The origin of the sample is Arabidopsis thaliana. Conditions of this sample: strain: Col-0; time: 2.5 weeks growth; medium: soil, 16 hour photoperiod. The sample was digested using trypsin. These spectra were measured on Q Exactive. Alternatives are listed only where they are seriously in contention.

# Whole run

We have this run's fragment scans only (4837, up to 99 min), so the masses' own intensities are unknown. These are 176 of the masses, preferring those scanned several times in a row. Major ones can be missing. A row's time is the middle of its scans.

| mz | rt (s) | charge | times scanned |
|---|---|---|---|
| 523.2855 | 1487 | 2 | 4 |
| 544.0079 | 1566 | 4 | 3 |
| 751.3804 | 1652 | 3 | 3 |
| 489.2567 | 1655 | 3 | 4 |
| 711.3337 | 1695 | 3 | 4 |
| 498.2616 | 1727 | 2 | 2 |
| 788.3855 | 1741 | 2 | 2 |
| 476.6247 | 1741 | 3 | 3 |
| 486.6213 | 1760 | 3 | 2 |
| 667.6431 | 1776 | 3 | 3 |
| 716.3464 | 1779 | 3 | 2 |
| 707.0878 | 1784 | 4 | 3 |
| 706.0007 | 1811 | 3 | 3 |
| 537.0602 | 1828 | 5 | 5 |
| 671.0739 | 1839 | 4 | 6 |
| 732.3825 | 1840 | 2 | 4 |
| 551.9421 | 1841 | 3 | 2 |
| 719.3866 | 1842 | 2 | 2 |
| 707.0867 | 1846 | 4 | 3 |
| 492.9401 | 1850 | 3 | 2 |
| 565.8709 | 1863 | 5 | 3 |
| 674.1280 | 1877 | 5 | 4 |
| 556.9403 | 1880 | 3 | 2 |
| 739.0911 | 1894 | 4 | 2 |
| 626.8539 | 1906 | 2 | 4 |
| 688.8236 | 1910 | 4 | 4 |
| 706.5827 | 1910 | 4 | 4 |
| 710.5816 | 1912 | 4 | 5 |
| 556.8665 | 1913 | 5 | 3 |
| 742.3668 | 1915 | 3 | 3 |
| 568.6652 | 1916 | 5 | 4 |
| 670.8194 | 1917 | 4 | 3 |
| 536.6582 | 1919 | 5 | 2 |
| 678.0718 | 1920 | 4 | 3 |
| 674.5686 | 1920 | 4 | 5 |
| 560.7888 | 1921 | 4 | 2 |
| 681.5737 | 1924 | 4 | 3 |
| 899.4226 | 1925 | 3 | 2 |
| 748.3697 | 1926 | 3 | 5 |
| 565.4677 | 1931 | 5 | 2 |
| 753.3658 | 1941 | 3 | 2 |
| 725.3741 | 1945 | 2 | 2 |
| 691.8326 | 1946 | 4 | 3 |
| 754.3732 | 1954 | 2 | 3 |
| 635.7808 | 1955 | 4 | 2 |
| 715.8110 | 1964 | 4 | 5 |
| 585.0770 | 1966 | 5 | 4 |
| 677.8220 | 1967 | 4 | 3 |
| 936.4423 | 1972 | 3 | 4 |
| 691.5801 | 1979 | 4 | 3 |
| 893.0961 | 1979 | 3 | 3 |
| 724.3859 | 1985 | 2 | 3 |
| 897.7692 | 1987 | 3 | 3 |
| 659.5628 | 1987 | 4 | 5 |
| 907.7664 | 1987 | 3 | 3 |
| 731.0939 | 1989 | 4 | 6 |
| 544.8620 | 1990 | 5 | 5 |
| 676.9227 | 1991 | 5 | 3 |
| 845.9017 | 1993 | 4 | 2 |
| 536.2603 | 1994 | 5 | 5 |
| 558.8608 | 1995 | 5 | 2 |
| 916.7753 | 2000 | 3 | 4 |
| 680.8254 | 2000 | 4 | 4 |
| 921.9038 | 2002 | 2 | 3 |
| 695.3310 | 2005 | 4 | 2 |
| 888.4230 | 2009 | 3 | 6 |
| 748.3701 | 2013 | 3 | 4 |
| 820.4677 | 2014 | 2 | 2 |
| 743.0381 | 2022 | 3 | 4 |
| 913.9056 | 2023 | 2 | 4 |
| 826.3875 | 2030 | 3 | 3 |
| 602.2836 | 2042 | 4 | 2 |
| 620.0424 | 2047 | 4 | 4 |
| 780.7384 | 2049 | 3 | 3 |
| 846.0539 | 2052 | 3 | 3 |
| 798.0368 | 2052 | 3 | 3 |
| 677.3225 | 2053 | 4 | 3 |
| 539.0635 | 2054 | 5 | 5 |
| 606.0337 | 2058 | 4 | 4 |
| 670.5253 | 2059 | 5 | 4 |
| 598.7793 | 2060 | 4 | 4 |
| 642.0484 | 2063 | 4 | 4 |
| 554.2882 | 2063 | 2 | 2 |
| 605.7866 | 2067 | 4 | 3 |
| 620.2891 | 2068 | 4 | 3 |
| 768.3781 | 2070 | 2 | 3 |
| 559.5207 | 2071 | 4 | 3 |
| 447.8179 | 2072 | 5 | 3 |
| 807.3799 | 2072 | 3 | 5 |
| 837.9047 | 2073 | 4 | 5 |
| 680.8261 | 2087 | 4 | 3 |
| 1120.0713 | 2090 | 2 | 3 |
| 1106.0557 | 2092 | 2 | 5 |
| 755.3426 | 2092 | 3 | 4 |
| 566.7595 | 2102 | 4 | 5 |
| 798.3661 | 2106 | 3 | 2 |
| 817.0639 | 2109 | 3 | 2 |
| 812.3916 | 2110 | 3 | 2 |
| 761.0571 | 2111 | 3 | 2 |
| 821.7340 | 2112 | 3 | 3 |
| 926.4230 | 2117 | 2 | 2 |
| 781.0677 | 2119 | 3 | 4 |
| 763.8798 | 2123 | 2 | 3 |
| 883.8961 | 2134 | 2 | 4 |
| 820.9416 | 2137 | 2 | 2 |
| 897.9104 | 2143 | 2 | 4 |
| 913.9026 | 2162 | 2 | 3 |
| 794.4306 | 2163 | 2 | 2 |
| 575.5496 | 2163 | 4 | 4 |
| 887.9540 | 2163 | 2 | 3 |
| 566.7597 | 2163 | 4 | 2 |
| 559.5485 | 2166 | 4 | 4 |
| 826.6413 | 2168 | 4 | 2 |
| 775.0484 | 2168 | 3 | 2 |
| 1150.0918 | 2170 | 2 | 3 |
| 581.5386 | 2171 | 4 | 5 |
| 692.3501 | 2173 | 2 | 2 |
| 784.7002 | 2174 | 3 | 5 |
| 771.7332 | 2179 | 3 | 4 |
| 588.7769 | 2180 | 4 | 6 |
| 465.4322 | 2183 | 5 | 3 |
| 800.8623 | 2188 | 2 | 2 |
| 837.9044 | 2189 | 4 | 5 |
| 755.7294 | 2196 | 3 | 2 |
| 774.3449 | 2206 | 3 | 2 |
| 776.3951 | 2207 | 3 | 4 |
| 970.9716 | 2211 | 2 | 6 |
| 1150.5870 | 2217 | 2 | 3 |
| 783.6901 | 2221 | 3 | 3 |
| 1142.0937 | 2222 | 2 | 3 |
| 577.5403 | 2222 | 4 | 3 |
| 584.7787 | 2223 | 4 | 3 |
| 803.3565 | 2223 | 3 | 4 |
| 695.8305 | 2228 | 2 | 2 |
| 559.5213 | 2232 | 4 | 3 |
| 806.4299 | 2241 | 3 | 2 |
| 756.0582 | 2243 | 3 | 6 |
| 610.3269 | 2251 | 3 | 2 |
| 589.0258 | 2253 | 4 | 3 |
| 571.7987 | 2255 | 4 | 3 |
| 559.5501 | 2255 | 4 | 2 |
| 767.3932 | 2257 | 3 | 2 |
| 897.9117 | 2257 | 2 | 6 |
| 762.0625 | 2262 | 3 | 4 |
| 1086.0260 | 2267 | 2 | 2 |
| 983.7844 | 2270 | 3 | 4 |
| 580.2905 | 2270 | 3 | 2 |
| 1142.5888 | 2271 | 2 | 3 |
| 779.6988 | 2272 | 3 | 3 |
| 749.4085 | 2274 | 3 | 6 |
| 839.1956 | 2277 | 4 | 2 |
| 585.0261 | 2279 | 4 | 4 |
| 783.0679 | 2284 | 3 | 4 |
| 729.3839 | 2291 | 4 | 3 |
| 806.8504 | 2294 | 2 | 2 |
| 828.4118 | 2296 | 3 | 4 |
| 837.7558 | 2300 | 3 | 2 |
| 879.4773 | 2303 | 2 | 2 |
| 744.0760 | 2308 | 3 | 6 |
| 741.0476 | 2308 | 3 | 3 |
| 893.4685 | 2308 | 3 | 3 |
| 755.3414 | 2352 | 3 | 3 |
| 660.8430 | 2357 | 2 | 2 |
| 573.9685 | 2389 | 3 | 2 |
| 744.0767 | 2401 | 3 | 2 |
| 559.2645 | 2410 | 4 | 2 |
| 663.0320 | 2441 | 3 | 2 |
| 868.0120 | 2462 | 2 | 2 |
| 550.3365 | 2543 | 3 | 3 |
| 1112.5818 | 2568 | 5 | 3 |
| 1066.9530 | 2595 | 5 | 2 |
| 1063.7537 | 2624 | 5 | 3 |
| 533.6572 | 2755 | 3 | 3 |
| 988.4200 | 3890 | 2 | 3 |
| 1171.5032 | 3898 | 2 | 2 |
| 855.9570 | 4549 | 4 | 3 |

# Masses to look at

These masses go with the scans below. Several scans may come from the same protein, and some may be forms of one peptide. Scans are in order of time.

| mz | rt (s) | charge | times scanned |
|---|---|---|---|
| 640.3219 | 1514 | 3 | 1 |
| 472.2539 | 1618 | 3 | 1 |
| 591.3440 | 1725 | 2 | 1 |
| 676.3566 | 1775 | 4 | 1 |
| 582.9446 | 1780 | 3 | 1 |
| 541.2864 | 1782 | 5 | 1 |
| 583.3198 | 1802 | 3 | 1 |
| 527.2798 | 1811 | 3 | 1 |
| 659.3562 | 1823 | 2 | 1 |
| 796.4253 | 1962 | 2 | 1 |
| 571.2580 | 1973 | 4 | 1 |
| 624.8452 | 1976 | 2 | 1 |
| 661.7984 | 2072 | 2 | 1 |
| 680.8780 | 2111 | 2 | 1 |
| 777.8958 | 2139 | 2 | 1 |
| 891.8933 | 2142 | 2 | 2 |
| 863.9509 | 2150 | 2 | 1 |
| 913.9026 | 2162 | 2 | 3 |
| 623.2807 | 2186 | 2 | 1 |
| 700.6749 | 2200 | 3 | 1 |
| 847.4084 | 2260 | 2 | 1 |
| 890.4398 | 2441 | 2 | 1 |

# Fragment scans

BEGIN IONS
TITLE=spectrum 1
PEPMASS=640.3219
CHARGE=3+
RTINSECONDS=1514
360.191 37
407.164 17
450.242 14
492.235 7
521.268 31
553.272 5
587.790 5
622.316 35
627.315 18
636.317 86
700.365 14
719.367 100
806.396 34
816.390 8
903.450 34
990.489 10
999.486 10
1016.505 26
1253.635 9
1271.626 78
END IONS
What each peak is: y7^2 360.191, y5 521.268, y12^2 587.790, y6 622.316, y13-H2O^2 627.315, y13^2 636.317, y14^2 700.365, y7 719.367, y8 806.396, y9 903.450, y10 990.489, b9-NH3 999.486, b9 1016.505, y13 1271.626
Match: YENLKPPSSPSPTASSTR 99%
From: Protein TIC 62, chloroplastic (TIC62, Q8H0U5)

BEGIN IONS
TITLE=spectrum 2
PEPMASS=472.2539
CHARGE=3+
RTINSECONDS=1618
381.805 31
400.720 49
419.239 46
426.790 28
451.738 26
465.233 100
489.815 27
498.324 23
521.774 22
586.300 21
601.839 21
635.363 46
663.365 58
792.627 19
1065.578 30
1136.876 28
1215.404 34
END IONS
What each peak is: b6^2 400.720, b3 419.239, b7^2 465.233, b8^2 521.774, b9^2 586.300, a5 635.363, b5 663.365
Match: RVYPFHEIEPK 99%
From: Leucine--tRNA ligase, chloroplastic/mitochondrial (EMB2369, Q9XEA0)

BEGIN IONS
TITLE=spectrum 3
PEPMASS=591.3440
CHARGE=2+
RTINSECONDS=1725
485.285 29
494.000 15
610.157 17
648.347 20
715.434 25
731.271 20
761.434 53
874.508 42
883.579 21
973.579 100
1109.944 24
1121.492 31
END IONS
What each peak is: y5 485.285, y6 648.347, y7 761.434, y8 874.508, y9 973.579
Match: AHVLLYPGGVR 99%
From: Phytyl ester synthase 2, chloroplastic (PES2, Q9LW26)

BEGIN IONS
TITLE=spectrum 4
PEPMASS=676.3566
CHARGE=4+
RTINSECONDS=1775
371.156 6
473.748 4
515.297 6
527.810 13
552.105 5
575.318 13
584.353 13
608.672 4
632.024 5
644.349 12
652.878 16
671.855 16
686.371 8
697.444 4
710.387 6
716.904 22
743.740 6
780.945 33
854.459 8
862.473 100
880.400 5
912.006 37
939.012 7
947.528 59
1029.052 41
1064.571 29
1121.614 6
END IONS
What each peak is: y9^2 527.810, y14^3 575.318, y10^2 584.353, y16^3 632.024, y11^2 652.878, prec-H2O^4 671.855, y17^3 686.371, y6 697.444, y12^2 716.904, y19^3 743.740, y13^2 780.945, y14^2 862.473, b8 880.400, y15^2 912.006, y16-NH3^2 939.012, y16^2 947.528, y17^2 1029.052, y18^2 1064.571
Match: EKSETAYAVYQQHLSNRPVNVLR 99%
From: Ferredoxin-dependent glutamate synthase 1, chloroplastic/mitochondrial (GLU1, Q9ZNZ7)

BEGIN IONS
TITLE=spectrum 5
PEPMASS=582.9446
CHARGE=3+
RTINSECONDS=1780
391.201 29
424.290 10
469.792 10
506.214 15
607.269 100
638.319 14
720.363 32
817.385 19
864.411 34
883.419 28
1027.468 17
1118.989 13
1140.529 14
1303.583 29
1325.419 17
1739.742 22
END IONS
What each peak is: y3 391.201, y4 506.214, y5 607.269, y6 720.363, y13^2 817.385, b7 864.411, y7 883.419, b8 1027.468, y9 1140.529, y10 1303.583
Match: LSDKYQEYITDSER 99%
From: Heat shock 70 kDa protein 14 (HSP70-14, Q9S7C0) (or a close relative)

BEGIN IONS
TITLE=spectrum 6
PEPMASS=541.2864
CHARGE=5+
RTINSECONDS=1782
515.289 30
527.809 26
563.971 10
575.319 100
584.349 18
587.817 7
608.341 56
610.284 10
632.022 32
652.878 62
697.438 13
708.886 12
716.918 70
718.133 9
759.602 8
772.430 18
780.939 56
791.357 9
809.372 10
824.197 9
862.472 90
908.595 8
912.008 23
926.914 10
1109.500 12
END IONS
The same neutral mass as scan 4, in a different charge state and at about the same time. The peaks in common include scan 4's y10^2, y11^2, y12^2, y13^2, y14^2, y14^3, y15^2 and y16^3.
What each peak is: y9^2 527.809, y14^3 575.319, y10^2 584.349, y15^3 608.341, y16^3 632.022, y11^2 652.878, y6 697.438, y12^2 716.918, y13-NH3^2 772.430, y13^2 780.939, b7-H2O 791.357, b7 809.372, y14^2 862.472, y15^2 912.008
Match: EKSETAYAVYQQHLSNRPVNVLR 90%
From: Ferredoxin-dependent glutamate synthase 1, chloroplastic/mitochondrial (GLU1, Q9ZNZ7)

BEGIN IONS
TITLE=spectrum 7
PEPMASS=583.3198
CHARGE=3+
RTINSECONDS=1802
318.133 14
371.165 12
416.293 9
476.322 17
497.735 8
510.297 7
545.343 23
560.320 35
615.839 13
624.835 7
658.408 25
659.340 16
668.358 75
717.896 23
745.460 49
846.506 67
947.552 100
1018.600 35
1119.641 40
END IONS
What each peak is: internal SET 318.133, y3 416.293, y4 545.343, y10^2 560.320, y11-H2O^2 615.839, y11^2 624.835, y12^2 668.358, y13^2 717.896, y6 745.460, y7 846.506, y8 947.552, y9 1018.600, y10 1119.641
Match: EALVSETATTSIELKR 99%
From: Leucine--tRNA ligase, chloroplastic/mitochondrial (EMB2369, Q9XEA0)

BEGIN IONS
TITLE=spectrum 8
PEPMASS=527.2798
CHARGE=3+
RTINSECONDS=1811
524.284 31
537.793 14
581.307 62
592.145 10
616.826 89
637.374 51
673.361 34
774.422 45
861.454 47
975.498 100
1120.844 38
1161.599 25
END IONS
What each peak is: y4 524.284, y9^2 537.793, y10^2 581.307, y11^2 616.826, y5 637.374, y12^2 673.361, y6 774.422, y7 861.454, y8 975.498, y10 1161.599
Match: YAIASVNSHIYSVR 99%
From: Phytyl ester synthase 2, chloroplastic (PES2, Q9LW26)

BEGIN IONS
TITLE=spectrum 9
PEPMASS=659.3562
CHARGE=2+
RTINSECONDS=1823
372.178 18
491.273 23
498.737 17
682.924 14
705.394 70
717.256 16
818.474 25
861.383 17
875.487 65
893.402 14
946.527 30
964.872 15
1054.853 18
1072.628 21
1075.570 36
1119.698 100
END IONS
What each peak is: b3 372.178, y7 705.394, y8 818.474, y9 875.487, y10 946.527, y11 1075.570
Match: LEEAGLTISAASR 90%
From: phosphoglucomutase (alpha-D-glucose-1,6-bisphosphate-dependent) (AT9943_LOCUS2029, A0A7G2DSK9)

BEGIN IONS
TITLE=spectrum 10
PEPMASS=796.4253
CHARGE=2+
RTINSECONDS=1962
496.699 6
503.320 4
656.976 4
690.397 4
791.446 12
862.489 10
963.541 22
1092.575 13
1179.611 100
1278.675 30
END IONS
Compared with scan 7, the neutral mass is about 156.10 Da lighter. Shifted by that mass: that scan's y7 to 690.397 (y6 here), y8 to 791.446 (y7 here), y9 to 862.489 (y8 here), y10 to 963.541 (y9 here).
What each peak is: y6 690.397, y7 791.446, y8 862.489, y9 963.541, y10 1092.575, y11 1179.611, y12 1278.675
Match: EALVSETATTSIELK 99%
From: Leucine--tRNA ligase, chloroplastic/mitochondrial (EMB2369, Q9XEA0)

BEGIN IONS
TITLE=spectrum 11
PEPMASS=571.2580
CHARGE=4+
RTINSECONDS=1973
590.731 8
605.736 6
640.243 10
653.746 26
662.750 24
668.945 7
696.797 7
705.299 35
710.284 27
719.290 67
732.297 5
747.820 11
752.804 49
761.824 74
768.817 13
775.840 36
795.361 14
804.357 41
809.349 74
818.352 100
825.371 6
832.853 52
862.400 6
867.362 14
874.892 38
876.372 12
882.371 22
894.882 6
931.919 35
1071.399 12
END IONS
What each peak is: nothing assigned
Match: not identified

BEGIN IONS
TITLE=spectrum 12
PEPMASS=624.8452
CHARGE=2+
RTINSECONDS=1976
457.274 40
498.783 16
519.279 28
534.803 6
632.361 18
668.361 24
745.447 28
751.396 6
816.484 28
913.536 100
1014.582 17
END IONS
What each peak is: y9^2 457.274, y5 519.279, y11-NH3^2 534.803, y6 632.361, y7 745.447, y8 816.484, y9 913.536, y10 1014.582
Match: YATPALLSADVK 99%
From: Heat shock 70 kDa protein 14 (HSP70-14, Q9S7C0) (or a close relative)

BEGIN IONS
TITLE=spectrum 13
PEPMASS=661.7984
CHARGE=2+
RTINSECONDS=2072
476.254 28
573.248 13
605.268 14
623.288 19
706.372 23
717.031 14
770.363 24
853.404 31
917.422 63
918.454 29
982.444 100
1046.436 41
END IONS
What each peak is: y4 476.254, y9^2 605.268, y5 623.288, y6 770.363, y8-CH4SO 982.444, y8 1046.436
Match: LYEM[+15.9949]FM[+15.9949]GPFR 99%
From: Leucine--tRNA ligase, chloroplastic/mitochondrial (EMB2369, Q9XEA0)

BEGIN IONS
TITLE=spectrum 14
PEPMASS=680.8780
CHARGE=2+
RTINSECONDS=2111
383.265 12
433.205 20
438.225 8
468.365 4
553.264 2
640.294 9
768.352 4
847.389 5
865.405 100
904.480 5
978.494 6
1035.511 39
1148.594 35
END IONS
What each peak is: b4 383.265, y8^2 433.205, y5 553.264, y6 640.294, y7 768.352, y8-H2O 847.389, y8 865.405, y9 978.494, y10 1035.511, y11 1148.594
Match: LVIGLPQSDGSFK 99%
From: Leucine--tRNA ligase, chloroplastic/mitochondrial (EMB2369, Q9XEA0)

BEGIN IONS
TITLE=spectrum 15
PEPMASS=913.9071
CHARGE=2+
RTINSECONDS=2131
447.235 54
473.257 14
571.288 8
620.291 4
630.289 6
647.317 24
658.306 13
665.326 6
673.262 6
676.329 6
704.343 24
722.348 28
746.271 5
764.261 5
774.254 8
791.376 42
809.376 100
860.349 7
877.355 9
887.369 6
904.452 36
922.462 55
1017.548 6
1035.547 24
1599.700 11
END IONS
What each peak is: nothing assigned
Match: no reliable match

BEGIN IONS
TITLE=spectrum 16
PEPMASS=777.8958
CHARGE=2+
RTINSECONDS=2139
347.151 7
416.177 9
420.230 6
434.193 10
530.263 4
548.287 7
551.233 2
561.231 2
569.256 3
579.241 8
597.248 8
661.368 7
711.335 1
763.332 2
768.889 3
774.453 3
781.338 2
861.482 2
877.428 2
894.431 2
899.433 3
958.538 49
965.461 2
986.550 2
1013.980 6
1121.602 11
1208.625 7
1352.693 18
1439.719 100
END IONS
What each peak is: y5 569.256, b6 661.368, y7-H2O 763.332, prec-H2O^2 768.889, b7 774.453, y7 781.338, y8 894.431
Match: LYAKGQLPDYSDGK 60%; else another sequence or form 40%
From: AT4g01920/T7B11_18 (At4g01920, Q9SYI9), if the peptide is right

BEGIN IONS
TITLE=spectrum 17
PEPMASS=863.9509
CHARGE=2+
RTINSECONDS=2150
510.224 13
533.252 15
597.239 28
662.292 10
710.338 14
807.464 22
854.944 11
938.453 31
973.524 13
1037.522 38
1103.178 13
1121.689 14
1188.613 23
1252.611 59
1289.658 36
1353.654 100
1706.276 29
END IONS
What each peak is: y4 510.224, y6 710.338, prec-H2O^2 854.944, y8 938.453, y9-CH4SO 973.524, y9 1037.522, y11-CH4SO 1188.613, y11 1252.611, y12-CH4SO 1289.658, y12 1353.654
Match: IFITSQVEVLSSM[+15.9949]EK 90%
From: Isoleucine--tRNA ligase, chloroplastic/mitochondrial (OVA2, Q8RXK8)

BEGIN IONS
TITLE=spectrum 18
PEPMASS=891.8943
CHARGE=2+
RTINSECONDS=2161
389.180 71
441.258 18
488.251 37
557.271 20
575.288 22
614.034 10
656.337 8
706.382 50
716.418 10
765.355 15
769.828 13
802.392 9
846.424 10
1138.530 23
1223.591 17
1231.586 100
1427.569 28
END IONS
What each peak is: y3 441.258, y11-NH3^2 769.828, y6 846.424, y8 1138.530, y10 1427.569
Match: NIQEC[+57.0215]YENYQFFK 90%
From: Isoleucine--tRNA ligase, chloroplastic/mitochondrial (OVA2, Q8RXK8)

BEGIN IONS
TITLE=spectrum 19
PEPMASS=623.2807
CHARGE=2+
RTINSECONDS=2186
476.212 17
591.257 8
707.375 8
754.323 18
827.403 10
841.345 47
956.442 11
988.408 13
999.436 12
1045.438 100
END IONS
What each peak is: y4 591.257, y5 754.323, y6 841.345, y7 988.408, y8 1045.438
Match: SLGFSYDWDR 99%
From: Leucine--tRNA ligase, chloroplastic/mitochondrial (EMB2369, Q9XEA0)

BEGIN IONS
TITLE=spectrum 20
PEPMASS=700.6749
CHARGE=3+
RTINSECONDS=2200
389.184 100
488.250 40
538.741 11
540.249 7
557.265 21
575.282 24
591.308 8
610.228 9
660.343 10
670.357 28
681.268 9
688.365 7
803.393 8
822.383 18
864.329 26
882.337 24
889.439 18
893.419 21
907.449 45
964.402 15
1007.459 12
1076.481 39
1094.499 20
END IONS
What each peak is: nothing assigned
Match: no reliable match

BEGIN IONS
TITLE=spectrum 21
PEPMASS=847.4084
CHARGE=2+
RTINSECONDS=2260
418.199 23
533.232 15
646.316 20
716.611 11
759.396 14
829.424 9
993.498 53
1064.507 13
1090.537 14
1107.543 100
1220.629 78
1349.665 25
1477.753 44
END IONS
What each peak is: y4 418.199, y5 533.232, y6 646.316, y7 759.396, y9 993.498, y10 1107.543, y11 1220.629, y12 1349.665
Match: SEGAELNFSILDGEGR 99%
From: Leucine--tRNA ligase, chloroplastic/mitochondrial (EMB2369, Q9XEA0)

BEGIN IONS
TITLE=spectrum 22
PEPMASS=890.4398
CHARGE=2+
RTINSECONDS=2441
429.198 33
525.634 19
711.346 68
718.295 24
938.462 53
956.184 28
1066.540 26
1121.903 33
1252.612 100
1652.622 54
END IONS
What each peak is: b4 429.198, y5 711.346, y8 1066.540, y9 1252.612
Match: LAEDVWQNLPFEYR 90%
From: Isoleucine--tRNA ligase, chloroplastic/mitochondrial (OVA2, Q8RXK8)

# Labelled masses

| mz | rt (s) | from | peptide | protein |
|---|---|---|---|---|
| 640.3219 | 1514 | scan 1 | YENLKPPSSPSPTASSTR | TIC62 |
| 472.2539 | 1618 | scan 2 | RVYPFHEIEPK | EMB2369 |
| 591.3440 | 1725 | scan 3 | AHVLLYPGGVR | PES2 |
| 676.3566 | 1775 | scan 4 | EKSETAYAVYQQHLSNRPVNVLR | GLU1 |
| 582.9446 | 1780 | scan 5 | LSDKYQEYITDSER | HSP70-14 (or a close relative) |
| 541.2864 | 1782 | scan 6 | EKSETAYAVYQQHLSNRPVNVLR | GLU1 |
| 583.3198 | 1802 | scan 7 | EALVSETATTSIELKR | EMB2369 |
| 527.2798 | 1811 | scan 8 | YAIASVNSHIYSVR | PES2 |
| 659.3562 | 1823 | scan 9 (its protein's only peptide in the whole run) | LEEAGLTISAASR | phosphoglucomutase (alpha-D-glucose-1,6-bisphosphate-dependent) (A0A7G2DSK9) (rests on one peptide) |
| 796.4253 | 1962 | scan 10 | EALVSETATTSIELK | EMB2369 |
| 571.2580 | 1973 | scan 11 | unknown | - |
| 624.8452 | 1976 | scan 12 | YATPALLSADVK | HSP70-14 (or a close relative) |
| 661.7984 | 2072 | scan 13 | LYEM[+15.9949]FM[+15.9949]GPFR | EMB2369 |
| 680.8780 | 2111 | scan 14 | LVIGLPQSDGSFK | EMB2369 |
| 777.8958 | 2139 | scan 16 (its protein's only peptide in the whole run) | LYAKGQLPDYSDGK (uncertain) | AT4g01920/T7B11_18 (Q9SYI9), if the peptide is right (rests on one peptide) |
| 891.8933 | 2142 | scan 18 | NIQEC[+57.0215]YENYQFFK | OVA2 |
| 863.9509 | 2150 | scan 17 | IFITSQVEVLSSM[+15.9949]EK | OVA2 |
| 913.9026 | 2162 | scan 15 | unknown | - |
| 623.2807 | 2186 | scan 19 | SLGFSYDWDR | EMB2369 |
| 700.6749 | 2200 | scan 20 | unknown | - |
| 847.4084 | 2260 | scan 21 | SEGAELNFSILDGEGR | EMB2369 |
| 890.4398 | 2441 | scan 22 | LAEDVWQNLPFEYR | OVA2 |

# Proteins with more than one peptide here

- Scans 2, 7, 10, 13, 14, 19 and 21: 7 peptides of Leucine--tRNA ligase, chloroplastic/mitochondrial (EMB2369, Q9XEA0). These scans cover residues 68-93, 197-206, 309-324, 755-764 and 787-799 of its 973 residues.
- Scans 3 and 8: 2 peptides of Phytyl ester synthase 2, chloroplastic (PES2, Q9LW26). These scans cover residues 312-325 and 519-529 of its 701 residues.
- Scans 5 and 12: 2 peptides of Heat shock 70 kDa protein 14 (HSP70-14, Q9S7C0). These scans cover residues 637-650 and 760-771 of its 831 residues. Each could also come from a close relative.
- Scans 17, 18 and 22: 3 peptides of Isoleucine--tRNA ligase, chloroplastic/mitochondrial (OVA2, Q8RXK8). These scans cover residues 827-839, 899-912 and 1005-1019 of its 1093 residues.